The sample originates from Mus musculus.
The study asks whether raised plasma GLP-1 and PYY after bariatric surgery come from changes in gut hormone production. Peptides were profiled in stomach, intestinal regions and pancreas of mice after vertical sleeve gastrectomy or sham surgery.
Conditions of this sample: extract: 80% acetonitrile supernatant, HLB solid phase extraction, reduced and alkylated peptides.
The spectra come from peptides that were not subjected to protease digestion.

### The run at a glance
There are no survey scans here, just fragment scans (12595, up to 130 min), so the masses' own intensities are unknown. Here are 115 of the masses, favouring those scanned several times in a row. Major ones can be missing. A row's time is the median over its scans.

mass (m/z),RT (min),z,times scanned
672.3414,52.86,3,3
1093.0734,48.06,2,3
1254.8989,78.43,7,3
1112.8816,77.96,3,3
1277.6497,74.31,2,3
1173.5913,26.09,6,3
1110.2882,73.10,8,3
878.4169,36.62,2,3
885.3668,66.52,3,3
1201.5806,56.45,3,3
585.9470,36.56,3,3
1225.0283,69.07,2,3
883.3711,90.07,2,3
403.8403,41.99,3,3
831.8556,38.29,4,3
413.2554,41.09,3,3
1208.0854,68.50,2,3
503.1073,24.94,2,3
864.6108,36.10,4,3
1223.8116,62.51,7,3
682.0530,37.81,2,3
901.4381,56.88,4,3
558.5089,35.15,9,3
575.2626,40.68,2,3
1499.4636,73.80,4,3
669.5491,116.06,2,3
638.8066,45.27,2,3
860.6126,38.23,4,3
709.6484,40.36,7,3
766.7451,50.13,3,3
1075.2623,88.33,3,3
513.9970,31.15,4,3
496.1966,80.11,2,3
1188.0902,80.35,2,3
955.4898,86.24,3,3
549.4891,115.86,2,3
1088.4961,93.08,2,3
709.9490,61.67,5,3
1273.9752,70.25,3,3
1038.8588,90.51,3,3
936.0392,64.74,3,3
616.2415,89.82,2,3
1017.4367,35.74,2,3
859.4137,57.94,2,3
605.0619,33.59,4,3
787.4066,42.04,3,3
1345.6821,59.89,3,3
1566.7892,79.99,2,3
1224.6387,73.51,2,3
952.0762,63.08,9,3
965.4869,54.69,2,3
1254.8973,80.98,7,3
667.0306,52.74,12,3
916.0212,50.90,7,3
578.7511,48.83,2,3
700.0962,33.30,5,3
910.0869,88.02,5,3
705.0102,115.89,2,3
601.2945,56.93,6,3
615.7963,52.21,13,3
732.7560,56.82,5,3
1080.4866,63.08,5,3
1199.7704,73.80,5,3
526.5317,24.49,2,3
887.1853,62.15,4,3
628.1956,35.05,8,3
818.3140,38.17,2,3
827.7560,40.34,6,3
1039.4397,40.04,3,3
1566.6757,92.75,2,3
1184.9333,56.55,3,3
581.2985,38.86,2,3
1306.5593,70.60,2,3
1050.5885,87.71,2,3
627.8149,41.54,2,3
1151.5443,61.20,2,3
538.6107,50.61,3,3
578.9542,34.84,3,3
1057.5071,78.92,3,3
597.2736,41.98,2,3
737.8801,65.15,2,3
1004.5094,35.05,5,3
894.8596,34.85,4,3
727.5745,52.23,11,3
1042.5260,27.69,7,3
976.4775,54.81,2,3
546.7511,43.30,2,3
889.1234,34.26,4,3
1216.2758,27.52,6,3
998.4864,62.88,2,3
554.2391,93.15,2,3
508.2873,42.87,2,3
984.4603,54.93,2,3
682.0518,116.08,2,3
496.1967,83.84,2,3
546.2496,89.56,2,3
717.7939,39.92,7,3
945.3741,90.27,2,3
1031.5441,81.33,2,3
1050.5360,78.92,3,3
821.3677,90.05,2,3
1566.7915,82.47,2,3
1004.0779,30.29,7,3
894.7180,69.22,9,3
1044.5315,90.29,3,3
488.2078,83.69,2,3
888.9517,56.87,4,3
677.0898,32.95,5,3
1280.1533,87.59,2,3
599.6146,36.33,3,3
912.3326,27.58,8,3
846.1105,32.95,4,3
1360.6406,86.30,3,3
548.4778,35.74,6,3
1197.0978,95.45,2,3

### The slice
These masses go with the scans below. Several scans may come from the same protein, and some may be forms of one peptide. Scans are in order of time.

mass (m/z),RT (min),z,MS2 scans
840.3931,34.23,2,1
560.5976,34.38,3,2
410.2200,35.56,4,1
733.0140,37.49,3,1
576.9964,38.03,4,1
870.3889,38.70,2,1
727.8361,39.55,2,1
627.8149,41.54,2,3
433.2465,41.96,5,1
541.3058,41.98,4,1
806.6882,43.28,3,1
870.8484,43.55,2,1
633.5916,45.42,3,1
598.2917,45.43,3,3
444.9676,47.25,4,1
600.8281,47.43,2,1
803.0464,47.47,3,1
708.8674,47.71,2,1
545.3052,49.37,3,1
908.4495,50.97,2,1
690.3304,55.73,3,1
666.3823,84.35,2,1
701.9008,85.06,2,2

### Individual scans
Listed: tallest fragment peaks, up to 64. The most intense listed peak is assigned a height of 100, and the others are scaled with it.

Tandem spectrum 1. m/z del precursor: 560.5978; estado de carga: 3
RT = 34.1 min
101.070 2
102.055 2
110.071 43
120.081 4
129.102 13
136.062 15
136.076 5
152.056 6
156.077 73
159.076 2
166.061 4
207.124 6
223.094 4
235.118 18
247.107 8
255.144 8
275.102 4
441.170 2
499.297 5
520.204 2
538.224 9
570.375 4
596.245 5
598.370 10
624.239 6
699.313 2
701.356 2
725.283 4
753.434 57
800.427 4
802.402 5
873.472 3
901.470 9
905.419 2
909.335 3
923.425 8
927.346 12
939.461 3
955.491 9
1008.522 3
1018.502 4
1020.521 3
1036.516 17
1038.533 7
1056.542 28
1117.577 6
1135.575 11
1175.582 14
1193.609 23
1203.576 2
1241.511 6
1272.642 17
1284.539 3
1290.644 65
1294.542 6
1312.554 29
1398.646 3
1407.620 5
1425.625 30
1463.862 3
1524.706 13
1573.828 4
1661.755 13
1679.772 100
Leading candidate: [Gln->pyro-Glu]-QYDPHTSDGRTAIVH
Estimated probability: 0.99
Source protein: Pancreatic alpha-amylase 2a5 (Amy2a5, P00688)
Assigned peaks:
101.070 → Q immonium
110.071 → H immonium
136.076 → Y immonium
156.077 → y_1
207.124 → int(PH-CO)
235.118 → int(PH)
247.107 → a_2
255.144 → y_2
275.102 → b_2
441.170 → int(HTSD)
538.224 → int(PHTSD)
596.245 → a_5
624.239 → b_5
725.283 → b_6
753.434 → y_7
909.335 → b_8-H2O
927.346 → b_8
955.491 → y_9
1038.533 → y_10-H2O
1056.542 → y_10
1175.582 → y_11-H2O
1193.609 → y_11
1241.511 → b_11
1272.642 → y_12-H2O
1290.644 → y_12
1294.542 → b_12-H2O
1312.554 → b_12
1407.620 → b_13-H2O
1425.625 → b_13
1524.706 → b_14
1679.772 → prec

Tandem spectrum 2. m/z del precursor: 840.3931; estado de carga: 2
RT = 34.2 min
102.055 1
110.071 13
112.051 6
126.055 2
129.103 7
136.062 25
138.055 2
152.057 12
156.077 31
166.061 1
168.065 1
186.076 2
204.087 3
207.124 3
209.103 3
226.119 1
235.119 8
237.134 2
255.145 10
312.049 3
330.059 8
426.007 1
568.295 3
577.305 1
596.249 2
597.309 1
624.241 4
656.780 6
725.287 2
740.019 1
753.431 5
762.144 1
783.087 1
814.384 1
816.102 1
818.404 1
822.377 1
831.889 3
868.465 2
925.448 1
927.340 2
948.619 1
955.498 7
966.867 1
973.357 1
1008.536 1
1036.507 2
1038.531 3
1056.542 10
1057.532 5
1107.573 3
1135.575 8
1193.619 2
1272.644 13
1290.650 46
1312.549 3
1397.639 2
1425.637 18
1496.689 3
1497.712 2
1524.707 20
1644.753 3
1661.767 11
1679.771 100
Same neutral mass as scan 1, in a different charge state and at about the same time. Recurring here: scan 1's b_13, b_14, y_1, y_2, y_7, y_9, y_10 and y_12.
Leading candidate: [Gln->pyro-Glu]-QYDPHTSDGRTAIVH
Estimated probability: 0.99
Source protein: Pancreatic alpha-amylase 2a5 (Amy2a5, P00688)
Assigned peaks:
110.071 → H immonium
156.077 → y_1
207.124 → int(PH-CO)
235.119 → int(PH)
237.134 → y_2-H2O
255.145 → y_2
596.249 → a_5
597.309 → y_11^2+
624.241 → b_5
656.780 → b_12^2+
725.287 → b_6
753.431 → y_7
831.889 → prec-NH3^2+
868.465 → y_8
927.340 → b_8
955.498 → y_9
1038.531 → y_10-H2O
1056.542 → y_10
1272.644 → y_12-H2O
1290.650 → y_12
1312.549 → b_12
1397.639 → a_13
1425.637 → b_13
1524.707 → b_14
1679.771 → prec

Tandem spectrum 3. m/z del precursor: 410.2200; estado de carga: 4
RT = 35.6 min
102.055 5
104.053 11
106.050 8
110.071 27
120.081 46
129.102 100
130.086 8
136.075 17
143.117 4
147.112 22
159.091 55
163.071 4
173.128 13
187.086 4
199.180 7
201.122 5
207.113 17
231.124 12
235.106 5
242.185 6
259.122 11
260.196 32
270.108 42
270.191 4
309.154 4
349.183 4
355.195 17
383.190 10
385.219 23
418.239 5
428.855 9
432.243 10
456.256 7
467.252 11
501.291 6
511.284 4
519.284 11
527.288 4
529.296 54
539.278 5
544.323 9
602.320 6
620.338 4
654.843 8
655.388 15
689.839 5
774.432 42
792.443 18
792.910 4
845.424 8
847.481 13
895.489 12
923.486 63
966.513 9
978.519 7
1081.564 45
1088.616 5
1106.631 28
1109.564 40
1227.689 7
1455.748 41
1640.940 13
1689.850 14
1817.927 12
Leading candidate: RLDAAKHMWPGDIK
Estimated probability: 0.99
Source protein: Pancreatic alpha-amylase 2a5 (Amy2a5, P00688)
Assigned peaks:
104.053 → M immonium
110.071 → H immonium
129.102 → y_1-H2O
130.086 → y_1-NH3
147.112 → y_1
159.091 → W immonium
242.185 → y_2-H2O
260.196 → y_2
270.108 → int(PGD)
270.191 → b_2
349.183 → y_6-H2O^2+
383.190 → int(PGDI)
385.219 → b_3
432.243 → y_4
456.256 → b_4
511.284 → y_5-H2O
527.288 → b_5
529.296 → y_5
655.388 → b_6
689.839 → b_12^2+
774.432 → b_7-H2O
792.443 → b_7
895.489 → a_8
923.486 → b_8
1081.564 → a_9
1109.564 → b_9

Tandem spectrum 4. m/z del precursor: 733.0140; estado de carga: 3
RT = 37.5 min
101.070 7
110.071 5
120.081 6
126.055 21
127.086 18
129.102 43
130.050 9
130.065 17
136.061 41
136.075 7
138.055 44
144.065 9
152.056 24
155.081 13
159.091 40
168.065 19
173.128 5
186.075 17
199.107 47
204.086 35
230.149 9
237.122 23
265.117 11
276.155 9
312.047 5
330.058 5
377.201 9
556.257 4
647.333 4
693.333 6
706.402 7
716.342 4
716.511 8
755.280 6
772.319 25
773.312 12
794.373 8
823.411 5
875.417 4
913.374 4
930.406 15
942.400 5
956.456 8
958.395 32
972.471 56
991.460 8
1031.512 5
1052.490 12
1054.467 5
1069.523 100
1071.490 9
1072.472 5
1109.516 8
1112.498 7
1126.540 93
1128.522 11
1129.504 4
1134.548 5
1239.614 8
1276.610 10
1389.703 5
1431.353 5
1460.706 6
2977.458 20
Leading candidate: NGKDQNDWIGPPNNNGVTKE
Estimated probability: 0.90
Source protein: Pancreatic alpha-amylase 2a5 (Amy2a5, P00688)
Assigned peaks:
101.070 → Q immonium
127.086 → int(GP-CO)
130.050 → y_1-H2O
155.081 → int(GP)
159.091 → W immonium
230.149 → int(TK)
276.155 → y_2
377.201 → y_3
647.333 → y_6
772.319 → b_7
875.417 → y_8
930.406 → a_8
958.395 → b_8
972.471 → y_9
1052.490 → y_10-NH3
1054.467 → b_9-NH3
1069.523 → y_10
1071.490 → b_9
1109.516 → y_11-NH3
1126.540 → y_11
1239.614 → y_12

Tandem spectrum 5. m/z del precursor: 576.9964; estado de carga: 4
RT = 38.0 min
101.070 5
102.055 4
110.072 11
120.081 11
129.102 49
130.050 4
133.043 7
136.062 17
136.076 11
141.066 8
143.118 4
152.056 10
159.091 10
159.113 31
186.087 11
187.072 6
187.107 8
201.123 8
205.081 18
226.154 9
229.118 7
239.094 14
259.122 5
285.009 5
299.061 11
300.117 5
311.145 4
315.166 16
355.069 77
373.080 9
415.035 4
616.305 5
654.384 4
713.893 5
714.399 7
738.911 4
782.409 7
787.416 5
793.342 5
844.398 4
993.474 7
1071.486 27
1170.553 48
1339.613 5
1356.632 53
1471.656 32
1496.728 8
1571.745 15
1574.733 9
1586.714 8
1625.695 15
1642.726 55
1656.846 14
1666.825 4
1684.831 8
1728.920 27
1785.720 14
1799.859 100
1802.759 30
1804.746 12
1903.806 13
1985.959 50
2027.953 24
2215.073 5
Leading candidate: NADTTC[Carbamidomethyl]GNDWVC[Carbamidomethyl]EHRWRQ
Estimated probability: 0.99
Source protein: Pancreatic alpha-amylase 2a5 (Amy2a5, P00688)
Assigned peaks:
101.070 → Q immonium
102.055 → E immonium
110.072 → H immonium
130.050 → y_1-NH3
133.043 → C(cam) immonium
159.091 → W immonium
186.087 → b_2
782.409 → y_5
1071.486 → y_7
1170.553 → y_8
1339.613 → y_9-NH3
1356.632 → y_9
1471.656 → y_10
1625.695 → y_12-NH3
1642.726 → y_12
1785.720 → y_13-NH3
1802.759 → y_13
1903.806 → y_14

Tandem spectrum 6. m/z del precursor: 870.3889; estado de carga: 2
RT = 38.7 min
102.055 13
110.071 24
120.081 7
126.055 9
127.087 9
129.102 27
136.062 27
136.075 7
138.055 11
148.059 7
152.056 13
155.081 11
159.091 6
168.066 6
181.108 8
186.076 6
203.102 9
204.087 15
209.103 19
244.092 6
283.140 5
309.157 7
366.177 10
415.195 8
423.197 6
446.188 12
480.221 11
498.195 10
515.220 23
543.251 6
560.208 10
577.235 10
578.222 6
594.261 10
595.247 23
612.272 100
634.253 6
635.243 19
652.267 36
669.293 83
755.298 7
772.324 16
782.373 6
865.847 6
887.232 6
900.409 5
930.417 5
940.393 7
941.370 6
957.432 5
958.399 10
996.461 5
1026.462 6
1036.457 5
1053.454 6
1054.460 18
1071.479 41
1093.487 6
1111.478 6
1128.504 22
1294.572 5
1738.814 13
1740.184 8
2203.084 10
Relative to scan 4, the neutral mass is about 457.26 Da lighter. The peaks in common include that scan's b_7, b_8 and b_9. Shifted by that mass: scan 4's y_9 to 515.220 (y_5 here), y_10 to 612.272 (y_6 here), y_11 to 669.293 (y_7 here), y_12 to 782.373 (y_8 here).
Leading candidate: NGKDQNDWIGPPNNNG
Estimated probability: 0.90
Source protein: Pancreatic alpha-amylase 2a5 (Amy2a5, P00688)
Assigned peaks:
127.087 → int(GP-CO)
155.081 → int(GP)
159.091 → W immonium
244.092 → int(DQ)
283.140 → b_3-NH3
309.157 → int(PPN)
366.177 → int(GPPN)
415.195 → b_4
423.197 → int(PPNN)
498.195 → y_5-NH3
515.220 → y_5
543.251 → b_5
595.247 → y_6-NH3
612.272 → y_6
652.267 → y_7-NH3
669.293 → y_7
755.298 → b_7-NH3
772.324 → b_7
782.373 → y_8
940.393 → b_8-H2O
941.370 → b_8-NH3
958.399 → b_8
1054.460 → b_9-NH3
1071.479 → b_9
1111.478 → b_10-NH3
1128.504 → b_10

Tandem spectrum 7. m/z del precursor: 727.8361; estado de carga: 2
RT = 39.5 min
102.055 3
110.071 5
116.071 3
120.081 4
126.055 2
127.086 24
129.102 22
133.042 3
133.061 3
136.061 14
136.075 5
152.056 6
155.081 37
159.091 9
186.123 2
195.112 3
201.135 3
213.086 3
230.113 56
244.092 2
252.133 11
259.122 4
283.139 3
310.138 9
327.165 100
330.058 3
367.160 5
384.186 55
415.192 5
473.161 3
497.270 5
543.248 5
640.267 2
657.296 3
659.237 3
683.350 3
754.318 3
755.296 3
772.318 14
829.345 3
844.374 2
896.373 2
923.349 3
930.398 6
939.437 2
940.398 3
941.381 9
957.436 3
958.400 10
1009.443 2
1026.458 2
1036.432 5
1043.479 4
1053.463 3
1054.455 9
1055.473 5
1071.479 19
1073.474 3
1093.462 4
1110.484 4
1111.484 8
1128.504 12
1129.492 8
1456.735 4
Relative to scan 6, the neutral mass is about 285.11 Da lighter. The peaks in common include scan 6's b_4, b_5, b_7, b_8, b_9 and b_10. Moved by the same mass: that scan's y_5 to 230.113 (y_2 here), y_6 to 327.165 (y_3 here), y_7 to 384.186 (y_4 here), y_8 to 497.270 (y_5 here).
Leading candidate: NGKDQNDWIGPPN
Estimated probability: 0.99
Source protein: Pancreatic alpha-amylase 2a5 (Amy2a5, P00688)
Assigned peaks:
127.086 → int(GP-CO)
133.061 → y_1
155.081 → int(GP)
159.091 → W immonium
186.123 → int(GK)
195.112 → int(PP)
213.086 → y_2-NH3
230.113 → y_2
244.092 → int(DQ)
252.133 → int(GPP)
283.139 → b_3-NH3
310.138 → y_3-NH3
327.165 → y_3
367.160 → y_4-NH3
384.186 → y_4
415.192 → b_4
473.161 → int(DQND)
497.270 → y_5
543.248 → b_5
640.267 → b_6-NH3
657.296 → b_6
683.350 → y_6
755.296 → b_7-NH3
772.318 → b_7
930.398 → a_8
958.400 → b_8
1053.463 → b_9-H2O
1054.455 → b_9-NH3
1071.479 → b_9
1110.484 → b_10-H2O
1111.484 → b_10-NH3
1128.504 → b_10

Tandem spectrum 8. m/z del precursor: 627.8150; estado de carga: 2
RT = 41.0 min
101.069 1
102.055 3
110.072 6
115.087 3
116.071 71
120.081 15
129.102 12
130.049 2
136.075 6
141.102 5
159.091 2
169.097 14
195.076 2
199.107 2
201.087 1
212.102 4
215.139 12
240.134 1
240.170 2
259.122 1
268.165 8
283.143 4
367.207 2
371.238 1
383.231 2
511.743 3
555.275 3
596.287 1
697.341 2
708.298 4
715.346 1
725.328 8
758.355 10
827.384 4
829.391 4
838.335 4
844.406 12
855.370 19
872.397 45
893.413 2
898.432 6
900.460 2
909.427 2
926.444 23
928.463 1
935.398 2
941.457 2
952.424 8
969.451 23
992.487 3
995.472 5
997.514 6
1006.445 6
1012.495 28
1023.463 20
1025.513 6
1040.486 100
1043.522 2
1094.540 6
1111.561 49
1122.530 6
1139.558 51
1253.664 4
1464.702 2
Leading candidate: NPNNREFPAVP
Estimated probability: 0.99
Source protein: Pancreatic alpha-amylase 2a5 (Amy2a5, P00688)
Assigned peaks:
102.055 → E immonium
116.071 → y_1
120.081 → F immonium
141.102 → int(PA-CO)
169.097 → int(PA)
195.076 → b_2-NH3
212.102 → b_2
215.139 → y_2
268.165 → y_3-H2O
383.231 → y_4
511.743 → b_9-H2O^2+
596.287 → b_5
697.341 → a_6
708.298 → b_6-NH3
725.328 → b_6
758.355 → int(PNNREF)
844.406 → a_7
855.370 → b_7-NH3
872.397 → b_7
941.457 → a_8
952.424 → b_8-NH3
969.451 → b_8
1012.495 → a_9
1023.463 → b_9-NH3
1025.513 → y_9-H2O
1040.486 → b_9
1043.522 → y_9
1111.561 → a_10
1122.530 → b_10-NH3
1139.558 → b_10

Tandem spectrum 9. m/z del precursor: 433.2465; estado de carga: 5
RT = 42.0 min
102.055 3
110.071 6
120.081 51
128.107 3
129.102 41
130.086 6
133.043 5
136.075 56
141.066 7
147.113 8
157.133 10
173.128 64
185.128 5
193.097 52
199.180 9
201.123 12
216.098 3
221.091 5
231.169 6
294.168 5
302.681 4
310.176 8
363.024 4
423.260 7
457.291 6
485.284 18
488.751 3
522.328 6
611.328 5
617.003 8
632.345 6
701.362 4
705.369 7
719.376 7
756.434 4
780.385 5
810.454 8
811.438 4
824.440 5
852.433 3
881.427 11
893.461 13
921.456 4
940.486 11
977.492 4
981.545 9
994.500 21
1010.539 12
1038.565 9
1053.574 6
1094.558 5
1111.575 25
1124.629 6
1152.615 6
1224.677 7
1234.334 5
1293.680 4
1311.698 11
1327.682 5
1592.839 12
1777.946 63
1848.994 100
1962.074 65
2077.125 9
Leading candidate: SLLAGKVRPSDEVC[Carbamidomethyl]KVLYK
Estimated probability: 0.99
Source protein: Cystathionine beta-synthase (Cbs, Q91WT9)
Assigned peaks:
102.055 → E immonium
129.102 → y_1-H2O
130.086 → y_1-NH3
133.043 → C(cam) immonium
136.075 → Y immonium
147.113 → y_1
157.133 → int(LA-CO)
173.128 → a_2
185.128 → int(LA)
201.123 → b_2
310.176 → y_2
423.260 → y_3
522.328 → y_4
617.003 → y_16^3+
810.454 → y_6
981.545 → y_17^2+
1038.565 → y_8
1592.839 → y_13
1777.946 → y_15
1848.994 → y_16
1962.074 → y_17

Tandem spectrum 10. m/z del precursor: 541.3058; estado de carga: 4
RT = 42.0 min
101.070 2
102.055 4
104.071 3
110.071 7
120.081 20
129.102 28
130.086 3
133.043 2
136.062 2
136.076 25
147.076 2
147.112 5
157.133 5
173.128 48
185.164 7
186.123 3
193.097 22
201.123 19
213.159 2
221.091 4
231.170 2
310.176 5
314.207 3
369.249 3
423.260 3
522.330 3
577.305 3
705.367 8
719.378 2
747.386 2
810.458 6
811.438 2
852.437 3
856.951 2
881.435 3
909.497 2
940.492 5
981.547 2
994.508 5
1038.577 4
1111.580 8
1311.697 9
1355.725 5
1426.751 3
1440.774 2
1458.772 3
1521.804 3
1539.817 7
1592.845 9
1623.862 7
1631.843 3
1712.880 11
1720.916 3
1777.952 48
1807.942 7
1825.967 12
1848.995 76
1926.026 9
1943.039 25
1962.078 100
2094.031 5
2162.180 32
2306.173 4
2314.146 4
The same neutral mass as scan 9, at another charge and at about the same time. The peaks in common include that scan's y_4, y_6, y_8, y_13, y_15, y_16, y_17 and y_17^2+.
Leading candidate: SLLAGKVRPSDEVC[Carbamidomethyl]KVLYK
Estimated probability: 0.99
Source protein: Cystathionine beta-synthase (Cbs, Q91WT9)
Assigned peaks:
102.055 → E immonium
129.102 → y_1-H2O
130.086 → y_1-NH3
133.043 → C(cam) immonium
136.076 → Y immonium
147.076 → y_2-NH3^2+
147.112 → y_1
173.128 → a_2
185.164 → int(VL-CO)
186.123 → int(GK)
201.123 → b_2
213.159 → int(VL)
310.176 → y_2
314.207 → b_3
423.260 → y_3
522.330 → y_4
577.305 → y_9^2+
747.386 → y_12^2+
810.458 → y_6
981.547 → y_17^2+
1038.577 → y_8
1592.845 → y_13
1623.862 → b_15-NH3
1720.916 → y_14
1777.952 → y_15
1848.995 → y_16
1962.078 → y_17

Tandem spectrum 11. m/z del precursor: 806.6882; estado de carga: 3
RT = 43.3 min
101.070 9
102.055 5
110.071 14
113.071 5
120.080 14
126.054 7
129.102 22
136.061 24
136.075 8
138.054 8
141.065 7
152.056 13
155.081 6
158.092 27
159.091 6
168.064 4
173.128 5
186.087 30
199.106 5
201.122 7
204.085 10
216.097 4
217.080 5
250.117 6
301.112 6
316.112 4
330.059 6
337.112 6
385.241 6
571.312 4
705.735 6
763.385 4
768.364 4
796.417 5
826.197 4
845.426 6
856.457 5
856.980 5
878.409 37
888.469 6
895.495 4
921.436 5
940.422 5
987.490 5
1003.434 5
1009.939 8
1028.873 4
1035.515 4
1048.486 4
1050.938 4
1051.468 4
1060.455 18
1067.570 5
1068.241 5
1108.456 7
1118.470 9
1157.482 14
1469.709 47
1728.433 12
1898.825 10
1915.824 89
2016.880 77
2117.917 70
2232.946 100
Compared with scan 5, the neutral mass is about 113.09 Da heavier. Shared peaks include scan 5's b_2. Shifted by that mass: that scan's y_5 to 895.495 (y_6 here), y_9 to 1469.709 (y_10 here), y_13 to 1915.824 (y_14 here), y_14 to 2016.880 (y_15 here).
Leading candidate: NADTTC[Carbamidomethyl]GNDWVC[Carbamidomethyl]EHRWRQI
Estimated probability: 0.90
Source protein: Pancreatic alpha-amylase 2a5 (Amy2a5, P00688)
Assigned peaks:
101.070 → Q immonium
102.055 → E immonium
110.071 → H immonium
158.092 → a_2
159.091 → W immonium
186.087 → b_2
217.080 → int(DT)
301.112 → b_3
878.409 → y_13^2+
895.495 → y_6
1108.456 → y_17-NH3^2+
1469.709 → y_10
1898.825 → y_14-NH3
1915.824 → y_14
2016.880 → y_15
2117.917 → y_16
2232.946 → y_17

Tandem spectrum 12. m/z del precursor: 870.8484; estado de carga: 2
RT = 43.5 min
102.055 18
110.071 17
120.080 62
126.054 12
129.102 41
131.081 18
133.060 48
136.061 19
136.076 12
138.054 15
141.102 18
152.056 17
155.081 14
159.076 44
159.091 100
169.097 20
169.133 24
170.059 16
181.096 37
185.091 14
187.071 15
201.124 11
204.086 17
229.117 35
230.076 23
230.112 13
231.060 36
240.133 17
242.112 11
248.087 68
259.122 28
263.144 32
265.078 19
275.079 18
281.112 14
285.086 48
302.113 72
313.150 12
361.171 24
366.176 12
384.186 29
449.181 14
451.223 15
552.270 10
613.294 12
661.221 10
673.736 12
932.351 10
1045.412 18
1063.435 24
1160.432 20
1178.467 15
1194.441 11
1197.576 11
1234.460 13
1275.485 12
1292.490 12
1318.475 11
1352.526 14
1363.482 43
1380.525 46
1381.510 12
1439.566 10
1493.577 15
Leading candidate: WDFNDNKC[Carbamidomethyl]NGEIDN
Estimated probability: 0.99
Source protein: Pancreatic alpha-amylase 2a5 (Amy2a5, P00688)
Assigned peaks:
102.055 → E immonium
120.080 → F immonium
133.060 → y_1
159.076 → int(GE-CO)
159.091 → W immonium
187.071 → int(GE)
201.124 → int(ID-CO)
229.117 → int(ID)
230.076 → y_2-H2O
231.060 → y_2-NH3
248.087 → y_2
275.079 → int(C[Carbamidomethyl]N)
302.113 → b_2
361.171 → y_3
449.181 → b_3
661.221 → b_5-NH3
1063.435 → y_9
1178.467 → y_10
1194.441 → b_9
1234.460 → b_10-NH3
1275.485 → y_11-NH3
1352.526 → a_11
1363.482 → b_11-NH3
1380.525 → b_11
1439.566 → y_12

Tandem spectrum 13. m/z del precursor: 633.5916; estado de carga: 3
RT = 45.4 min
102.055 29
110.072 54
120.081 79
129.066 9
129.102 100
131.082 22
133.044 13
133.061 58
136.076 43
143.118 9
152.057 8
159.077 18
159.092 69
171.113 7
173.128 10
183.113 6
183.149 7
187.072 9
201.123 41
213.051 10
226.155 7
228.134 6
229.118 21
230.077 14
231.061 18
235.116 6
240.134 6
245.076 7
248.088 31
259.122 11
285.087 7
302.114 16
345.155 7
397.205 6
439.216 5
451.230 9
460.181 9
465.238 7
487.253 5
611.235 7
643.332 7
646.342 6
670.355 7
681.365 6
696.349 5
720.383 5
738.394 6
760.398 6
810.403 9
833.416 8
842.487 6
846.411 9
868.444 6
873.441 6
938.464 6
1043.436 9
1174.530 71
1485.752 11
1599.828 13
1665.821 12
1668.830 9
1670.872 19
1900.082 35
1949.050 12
Relative to scan 12, the neutral mass is about 158.07 Da heavier. Shared peaks include that scan's y_1 and y_2. Moved by the same mass: scan 12's b_2 to 460.181 (b_4 here).
Leading candidate: SAWDFNDNKC[Carbamidomethyl]NGEIDN
Estimated probability: 0.90
Source protein: Pancreatic alpha-amylase 2a5 (Amy2a5, P00688)
Assigned peaks:
102.055 → E immonium
120.081 → F immonium
131.082 → a_2
133.044 → C(cam) immonium
133.061 → y_1
159.077 → b_2
159.092 → W immonium
230.077 → y_2-H2O
231.061 → y_2-NH3
248.088 → y_2
345.155 → b_3
460.181 → b_4
611.235 → b_10-NH3^2+

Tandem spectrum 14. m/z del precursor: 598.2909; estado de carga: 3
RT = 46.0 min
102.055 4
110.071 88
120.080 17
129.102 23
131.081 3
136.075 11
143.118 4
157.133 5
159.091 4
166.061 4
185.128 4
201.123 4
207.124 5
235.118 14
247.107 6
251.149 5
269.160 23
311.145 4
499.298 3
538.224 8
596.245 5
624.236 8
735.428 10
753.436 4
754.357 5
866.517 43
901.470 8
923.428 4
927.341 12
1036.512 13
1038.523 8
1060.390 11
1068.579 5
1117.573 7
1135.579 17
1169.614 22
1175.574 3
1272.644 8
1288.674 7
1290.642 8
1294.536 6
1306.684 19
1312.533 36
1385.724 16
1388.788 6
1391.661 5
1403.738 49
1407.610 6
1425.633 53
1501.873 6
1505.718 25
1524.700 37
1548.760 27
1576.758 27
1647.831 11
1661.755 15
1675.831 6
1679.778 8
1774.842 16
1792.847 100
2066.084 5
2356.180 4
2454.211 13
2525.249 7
Compared with scan 2, this peptide measures about 113.08 Da heavier. The peaks in common include scan 2's b_5, b_8, b_12, b_13 and b_14. Moved by the same mass: that scan's y_1 to 269.160 (y_2 here), y_7 to 866.517 (y_8 here), y_9 to 1068.579 (y_10 here), y_10 to 1169.614 (y_11 here), y_12 to 1403.738 (y_13 here).
Leading candidate: [Gln->pyro-Glu]-QYDPHTSDGRTAIVHL
Estimated probability: 0.99
Source protein: Pancreatic alpha-amylase 2a5 (Amy2a5, P00688)
Assigned peaks:
110.071 → H immonium
136.075 → Y immonium
157.133 → int(AI-CO)
185.128 → int(AI)
207.124 → int(PH-CO)
235.118 → int(PH)
247.107 → a_2
251.149 → y_2-H2O
269.160 → y_2
538.224 → int(PHTSD)
596.245 → a_5
624.236 → b_5
866.517 → y_8
927.341 → b_8
1068.579 → y_10
1169.614 → y_11
1288.674 → y_12-H2O
1294.536 → b_12-H2O
1306.684 → y_12
1312.533 → b_12
1385.724 → y_13-H2O
1403.738 → y_13
1407.610 → b_13-H2O
1425.633 → b_13
1524.700 → b_14
1661.755 → b_15
1792.847 → prec

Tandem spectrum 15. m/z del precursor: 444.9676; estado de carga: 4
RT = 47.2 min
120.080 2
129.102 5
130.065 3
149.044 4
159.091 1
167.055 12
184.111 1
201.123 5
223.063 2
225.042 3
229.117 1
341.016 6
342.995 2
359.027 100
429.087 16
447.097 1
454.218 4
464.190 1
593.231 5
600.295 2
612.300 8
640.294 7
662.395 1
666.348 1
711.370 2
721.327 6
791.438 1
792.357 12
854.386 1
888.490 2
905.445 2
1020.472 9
Leading candidate: EWRWVDIAKEC[Carbamidomethyl]ER
Estimated probability: 0.99
Source protein: Pancreatic alpha-amylase 2a5 (Amy2a5, P00688) (or a close relative)
Assigned peaks:
159.091 → W immonium
454.218 → b_3-H2O
464.190 → y_3
593.231 → y_4
640.294 → b_4-H2O
721.327 → y_5
792.357 → y_6
854.386 → b_6-H2O
905.445 → y_7
1020.472 → y_8

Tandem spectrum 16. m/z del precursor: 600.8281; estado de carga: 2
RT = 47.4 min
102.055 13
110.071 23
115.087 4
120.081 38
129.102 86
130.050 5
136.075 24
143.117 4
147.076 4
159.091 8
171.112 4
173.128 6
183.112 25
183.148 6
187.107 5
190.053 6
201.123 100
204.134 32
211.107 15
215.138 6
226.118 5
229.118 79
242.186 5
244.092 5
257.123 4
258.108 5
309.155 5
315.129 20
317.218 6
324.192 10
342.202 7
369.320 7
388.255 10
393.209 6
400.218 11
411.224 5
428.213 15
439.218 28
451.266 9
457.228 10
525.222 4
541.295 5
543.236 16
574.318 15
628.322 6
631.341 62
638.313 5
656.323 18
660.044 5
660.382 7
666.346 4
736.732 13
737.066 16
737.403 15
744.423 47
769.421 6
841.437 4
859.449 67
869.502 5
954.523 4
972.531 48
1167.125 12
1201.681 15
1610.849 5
Leading candidate: EVIDLGGEAIKG
Estimated probability: 0.99
Source protein: Pancreatic alpha-amylase 2a5 (Amy2a5, P00688)
Assigned peaks:
102.055 → a_1
143.117 → int(LG-CO)
171.112 → int(LG)
187.107 → y_2-NH3
201.123 → a_2
204.134 → y_2
211.107 → b_2-H2O
229.118 → b_2
242.186 → int(IK)
244.092 → int(GGE)
258.108 → int(GEA)
315.129 → int(GGEA)
317.218 → y_3
324.192 → b_3-H2O
342.202 → b_3
388.255 → y_4
439.218 → b_4-H2O
457.228 → b_4
574.318 → y_6
631.341 → y_7
666.346 → b_7-H2O
744.423 → y_8
841.437 → y_9-H2O
859.449 → y_9
954.523 → y_10-H2O
972.531 → y_10

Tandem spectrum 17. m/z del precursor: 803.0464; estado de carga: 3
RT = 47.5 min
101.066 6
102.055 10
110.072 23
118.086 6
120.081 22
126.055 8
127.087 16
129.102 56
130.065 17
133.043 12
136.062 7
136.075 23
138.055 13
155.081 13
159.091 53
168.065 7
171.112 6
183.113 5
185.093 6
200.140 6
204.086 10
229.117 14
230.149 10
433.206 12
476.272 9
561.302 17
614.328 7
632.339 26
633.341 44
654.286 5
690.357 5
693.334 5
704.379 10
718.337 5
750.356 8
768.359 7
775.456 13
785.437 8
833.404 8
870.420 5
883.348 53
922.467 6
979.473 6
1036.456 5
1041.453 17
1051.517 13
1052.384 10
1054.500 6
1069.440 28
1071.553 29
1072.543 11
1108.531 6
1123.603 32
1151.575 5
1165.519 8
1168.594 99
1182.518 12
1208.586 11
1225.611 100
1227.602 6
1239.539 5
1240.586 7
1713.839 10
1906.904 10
Leading candidate: [Gln->pyro-Glu]-QNGKDQNDWIGPPNNNGVTKEV
Estimated probability: 0.90
Source protein: Pancreatic alpha-amylase 2a5 (Amy2a5, P00688)
Assigned peaks:
102.055 → E immonium
118.086 → y_1
127.087 → int(GP-CO)
155.081 → int(GP)
159.091 → W immonium
171.112 → int(IG)
229.117 → y_2-H2O
230.149 → int(TK)
476.272 → y_4
654.286 → b_6
883.348 → b_8
1069.440 → b_9
1071.553 → y_10
1151.575 → y_11-NH3
1168.594 → y_11
1182.518 → b_10
1208.586 → y_12-NH3
1225.611 → y_12
1239.539 → b_11

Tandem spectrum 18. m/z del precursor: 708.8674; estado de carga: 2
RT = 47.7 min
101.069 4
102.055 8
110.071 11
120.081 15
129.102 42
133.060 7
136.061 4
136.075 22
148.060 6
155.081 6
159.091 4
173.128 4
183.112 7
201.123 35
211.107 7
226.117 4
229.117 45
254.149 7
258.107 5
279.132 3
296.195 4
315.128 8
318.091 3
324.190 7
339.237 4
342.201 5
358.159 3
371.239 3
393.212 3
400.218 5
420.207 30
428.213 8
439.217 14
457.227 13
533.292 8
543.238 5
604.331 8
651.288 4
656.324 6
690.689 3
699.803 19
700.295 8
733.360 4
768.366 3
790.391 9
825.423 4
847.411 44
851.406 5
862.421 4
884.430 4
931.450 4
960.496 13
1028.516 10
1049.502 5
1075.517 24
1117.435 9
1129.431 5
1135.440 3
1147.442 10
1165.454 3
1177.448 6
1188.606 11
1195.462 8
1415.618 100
Relative to scan 16, this peptide measures about 216.08 Da heavier. Shared peaks include that scan's b_2, b_3 and b_4. Shifted by that mass: scan 16's y_2 to 420.207 (y_4 here), y_3 to 533.292 (y_5 here), y_4 to 604.331 (y_6 here), y_6 to 790.391 (y_8 here), y_7 to 847.411 (y_9 here).
Leading candidate: EVIDLGGEAIKGSE
Estimated probability: 0.99
Source protein: Pancreatic alpha-amylase 2a5 (Amy2a5, P00688)
Assigned peaks:
102.055 → a_1
148.060 → y_1
201.123 → a_2
211.107 → b_2-H2O
229.117 → b_2
258.107 → int(GEA)
315.128 → int(GGEA)
324.190 → b_3-H2O
342.201 → b_3
420.207 → y_4
439.217 → b_4-H2O
457.227 → b_4
533.292 → y_5
604.331 → y_6
790.391 → y_8
847.411 → y_9
884.430 → b_9
960.496 → y_10
1075.517 → y_11
1188.606 → y_12

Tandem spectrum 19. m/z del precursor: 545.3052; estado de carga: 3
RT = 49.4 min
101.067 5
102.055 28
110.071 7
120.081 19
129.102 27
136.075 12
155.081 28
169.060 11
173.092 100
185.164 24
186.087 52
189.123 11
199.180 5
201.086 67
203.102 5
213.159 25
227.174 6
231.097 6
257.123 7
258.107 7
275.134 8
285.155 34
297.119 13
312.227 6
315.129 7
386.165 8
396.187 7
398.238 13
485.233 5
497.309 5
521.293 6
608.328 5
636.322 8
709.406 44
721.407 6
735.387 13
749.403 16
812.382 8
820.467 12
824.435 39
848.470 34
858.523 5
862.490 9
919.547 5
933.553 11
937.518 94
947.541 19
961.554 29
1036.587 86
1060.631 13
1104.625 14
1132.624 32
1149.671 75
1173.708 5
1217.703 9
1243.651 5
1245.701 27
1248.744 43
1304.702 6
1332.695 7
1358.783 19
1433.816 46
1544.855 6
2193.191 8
Leading candidate: AEGQVLVLDGRGHLLG
Estimated probability: 0.99
Source protein: Large ribosomal subunit protein uL13 (Rpl13a, P19253)
Assigned peaks:
102.055 → E immonium
110.071 → H immonium
173.092 → a_2
185.164 → int(VL-CO)
186.087 → int(GQ)
189.123 → y_2
199.180 → int(LL-CO)
201.086 → b_2
213.159 → int(VL)
227.174 → int(LL)
258.107 → b_3
285.155 → int(GQV)
297.119 → int(EGQ-H2O)
312.227 → int(VLV)
315.129 → int(EGQ)
386.165 → b_4
398.238 → int(GQVL)
485.233 → b_5
709.406 → y_7
824.435 → y_8
937.518 → y_9
1036.587 → y_10
1149.671 → y_11
1248.744 → y_12
1304.702 → a_13
1332.695 → b_13
1358.783 → y_13-H2O
1433.816 → y_14
1544.855 → y_15-H2O

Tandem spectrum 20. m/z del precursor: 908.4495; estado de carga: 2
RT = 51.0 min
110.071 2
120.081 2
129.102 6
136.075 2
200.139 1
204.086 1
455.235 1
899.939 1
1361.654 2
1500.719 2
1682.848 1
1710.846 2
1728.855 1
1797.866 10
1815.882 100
Leading candidate: NPSRPWWERYQPIS
Estimated probability: 0.60
Next best: another sequence or form 0.40
Source protein: Pancreatic alpha-amylase 2a5 (Amy2a5, P00688), if the peptide is right
Assigned peaks:
136.075 → Y immonium
455.235 → b_4
899.939 → prec-NH3^2+
1361.654 → y_10
1500.719 → b_11
1682.848 → a_13
1710.846 → b_13
1815.882 → prec

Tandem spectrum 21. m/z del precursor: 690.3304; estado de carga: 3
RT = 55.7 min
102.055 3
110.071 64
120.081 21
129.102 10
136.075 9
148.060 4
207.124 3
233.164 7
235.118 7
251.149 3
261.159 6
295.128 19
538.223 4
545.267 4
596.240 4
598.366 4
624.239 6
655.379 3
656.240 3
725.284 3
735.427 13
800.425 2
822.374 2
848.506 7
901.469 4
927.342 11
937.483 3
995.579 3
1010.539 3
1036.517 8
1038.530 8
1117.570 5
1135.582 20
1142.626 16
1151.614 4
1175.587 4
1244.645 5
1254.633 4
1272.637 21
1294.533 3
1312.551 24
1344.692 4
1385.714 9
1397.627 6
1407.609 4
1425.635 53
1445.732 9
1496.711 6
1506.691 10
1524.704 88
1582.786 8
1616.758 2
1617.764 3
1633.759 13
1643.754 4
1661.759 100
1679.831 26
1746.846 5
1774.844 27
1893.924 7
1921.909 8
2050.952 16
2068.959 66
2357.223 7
Compared with scan 14, this peptide measures about 276.12 Da heavier. Recurring here: that scan's b_5, b_8, b_12, b_13, b_14 and b_15. Shifted by that mass: that scan's y_2 to 545.267 (y_4 here), y_8 to 1142.626 (y_10 here), y_10 to 1344.692 (y_12 here), y_11 to 1445.732 (y_13 here), y_12 to 1582.786 (y_14 here).
Leading candidate: [Gln->pyro-Glu]-QYDPHTSDGRTAIVHLFE
Estimated probability: 0.99
Source protein: Pancreatic alpha-amylase 2a5 (Amy2a5, P00688)
Assigned peaks:
102.055 → E immonium
110.071 → H immonium
120.081 → F immonium
136.075 → Y immonium
148.060 → y_1
207.124 → int(PH-CO)
233.164 → int(LF-CO)
235.118 → int(PH)
251.149 → int(HL)
261.159 → int(LF)
295.128 → y_2
538.223 → int(PHTSD)
545.267 → y_4
596.240 → a_5
624.239 → b_5
725.284 → b_6
822.374 → b_15-H2O^2+
927.342 → b_8
1142.626 → y_10
1294.533 → b_12-H2O
1312.551 → b_12
1344.692 → y_12
1407.609 → b_13-H2O
1425.635 → b_13
1445.732 → y_13
1496.711 → a_14
1506.691 → b_14-H2O
1524.704 → b_14
1582.786 → y_14
1633.759 → a_15
1643.754 → b_15-H2O
1661.759 → b_15
1679.831 → y_15
1746.846 → a_16
1774.844 → b_16
1893.924 → a_17
1921.909 → b_17
2068.959 → prec

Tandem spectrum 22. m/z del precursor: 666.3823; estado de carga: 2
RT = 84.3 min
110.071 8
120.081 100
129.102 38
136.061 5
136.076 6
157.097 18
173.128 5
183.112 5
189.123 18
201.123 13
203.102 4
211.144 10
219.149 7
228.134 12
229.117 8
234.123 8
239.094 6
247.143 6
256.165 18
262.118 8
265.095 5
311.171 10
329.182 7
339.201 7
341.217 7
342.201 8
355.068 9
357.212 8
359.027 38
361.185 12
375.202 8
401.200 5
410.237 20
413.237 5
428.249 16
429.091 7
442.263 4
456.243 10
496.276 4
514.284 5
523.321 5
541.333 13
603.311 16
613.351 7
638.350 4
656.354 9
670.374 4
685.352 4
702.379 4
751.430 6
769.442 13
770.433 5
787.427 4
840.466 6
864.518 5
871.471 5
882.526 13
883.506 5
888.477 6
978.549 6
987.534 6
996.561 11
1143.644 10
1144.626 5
Leading candidate: GVVTAIDLLNFVA
Estimated probability: 0.99
Source protein: Cystathionine beta-synthase (Cbs, Q91WT9)
Assigned peaks:
120.081 → F immonium
129.102 → a_2
157.097 → b_2
173.128 → int(VT-CO)
183.112 → int(VT-H2O)
189.123 → y_2
201.123 → int(VT)
219.149 → int(FV-CO)
228.134 → int(LN)
229.117 → int(ID)
234.123 → int(NF-CO)
247.143 → int(FV)
256.165 → b_3
262.118 → int(NF)
339.201 → b_4-H2O
341.217 → int(LLN)
342.201 → int(IDL)
357.212 → b_4
361.185 → int(NFV)
375.202 → int(LNF)
401.200 → int(TAID)
410.237 → b_5-H2O
413.237 → int(AIDL)
428.249 → b_5
456.243 → int(DLLN)
523.321 → b_6-H2O
541.333 → b_6
638.350 → b_7-H2O
656.354 → b_7
751.430 → b_8-H2O
769.442 → b_8
864.518 → b_9-H2O
882.526 → b_9
978.549 → b_10-H2O
996.561 → b_10
1143.644 → b_11

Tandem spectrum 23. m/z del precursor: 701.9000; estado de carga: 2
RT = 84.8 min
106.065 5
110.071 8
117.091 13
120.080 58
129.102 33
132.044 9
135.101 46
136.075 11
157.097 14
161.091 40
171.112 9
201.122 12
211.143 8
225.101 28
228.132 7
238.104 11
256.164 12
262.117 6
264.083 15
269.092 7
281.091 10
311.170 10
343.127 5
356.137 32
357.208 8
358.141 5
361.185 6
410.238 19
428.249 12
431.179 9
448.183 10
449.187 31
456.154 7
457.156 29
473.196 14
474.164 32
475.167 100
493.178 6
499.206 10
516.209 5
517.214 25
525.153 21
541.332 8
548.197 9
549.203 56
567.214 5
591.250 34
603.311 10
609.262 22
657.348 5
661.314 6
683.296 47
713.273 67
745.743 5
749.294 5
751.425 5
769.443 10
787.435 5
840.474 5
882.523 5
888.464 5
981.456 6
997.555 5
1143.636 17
Compared with scan 22, this peptide measures about 71.04 Da heavier. Recurring here: scan 22's b_2, b_3, b_4, b_5, b_6, b_8, b_9 and b_11.
Leading candidate: GVVTAIDLLNFVAA
Estimated probability: 0.99
Source protein: Cystathionine beta-synthase (Cbs, Q91WT9)
Assigned peaks:
120.080 → F immonium
129.102 → a_2
157.097 → b_2
161.091 → y_2
256.164 → b_3
357.208 → b_4
361.185 → int(NFV)
410.238 → b_5-H2O
428.249 → b_5
541.332 → b_6
751.425 → b_8-H2O
769.443 → b_8
882.523 → b_9
1143.636 → b_11

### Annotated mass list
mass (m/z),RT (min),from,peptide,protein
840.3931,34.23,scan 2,[Gln->pyro-Glu]-QYDPHTSDGRTAIVH,Amy2a5
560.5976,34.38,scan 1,[Gln->pyro-Glu]-QYDPHTSDGRTAIVH,Amy2a5
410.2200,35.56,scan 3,RLDAAKHMWPGDIK,Amy2a5
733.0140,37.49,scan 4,NGKDQNDWIGPPNNNGVTKE,Amy2a5
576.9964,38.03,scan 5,NADTTC[Carbamidomethyl]GNDWVC[Carbamidomethyl]EHRWRQ,Amy2a5
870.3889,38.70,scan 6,NGKDQNDWIGPPNNNG,Amy2a5
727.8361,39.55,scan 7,NGKDQNDWIGPPN,Amy2a5
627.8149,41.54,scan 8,NPNNREFPAVP,Amy2a5
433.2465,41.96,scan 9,SLLAGKVRPSDEVC[Carbamidomethyl]KVLYK,Cbs
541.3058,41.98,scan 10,SLLAGKVRPSDEVC[Carbamidomethyl]KVLYK,Cbs
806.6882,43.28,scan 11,NADTTC[Carbamidomethyl]GNDWVC[Carbamidomethyl]EHRWRQI,Amy2a5
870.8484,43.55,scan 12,WDFNDNKC[Carbamidomethyl]NGEIDN,Amy2a5
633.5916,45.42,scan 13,SAWDFNDNKC[Carbamidomethyl]NGEIDN,Amy2a5
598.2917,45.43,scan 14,[Gln->pyro-Glu]-QYDPHTSDGRTAIVHL,Amy2a5
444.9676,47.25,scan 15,EWRWVDIAKEC[Carbamidomethyl]ER,Amy2a5 (or a close relative)
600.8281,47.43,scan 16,EVIDLGGEAIKG,Amy2a5
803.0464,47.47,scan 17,[Gln->pyro-Glu]-QNGKDQNDWIGPPNNNGVTKEV,Amy2a5
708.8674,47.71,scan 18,EVIDLGGEAIKGSE,Amy2a5
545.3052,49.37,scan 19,AEGQVLVLDGRGHLLG,Rpl13a
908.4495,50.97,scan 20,NPSRPWWERYQPIS (uncertain),"Amy2a5, if the peptide is right"
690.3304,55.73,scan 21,[Gln->pyro-Glu]-QYDPHTSDGRTAIVHLFE,Amy2a5
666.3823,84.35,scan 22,GVVTAIDLLNFVA,Cbs
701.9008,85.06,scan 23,GVVTAIDLLNFVAA,Cbs

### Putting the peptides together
- Scans 1, 2, 3, 4, 5, 6, 7, 8, 11, 12, 13, 14, 15, 16, 17, 18 and 21: 16 peptides of Pancreatic alpha-amylase 2a5 (Amy2a5, P00688). These scans cover residues 16-45, 135-145, 147-162, 207-220, 245-258, 361-382 and 385-403 of its 508 residues. 1 of the peptides could also come from a close relative. Scan 20 may belong here too.
- Scans 9, 10, 22 and 23: 3 peptides of Cystathionine beta-synthase (Cbs, Q91WT9). These scans cover residues 463-481 and 542-555 of its 561 residues.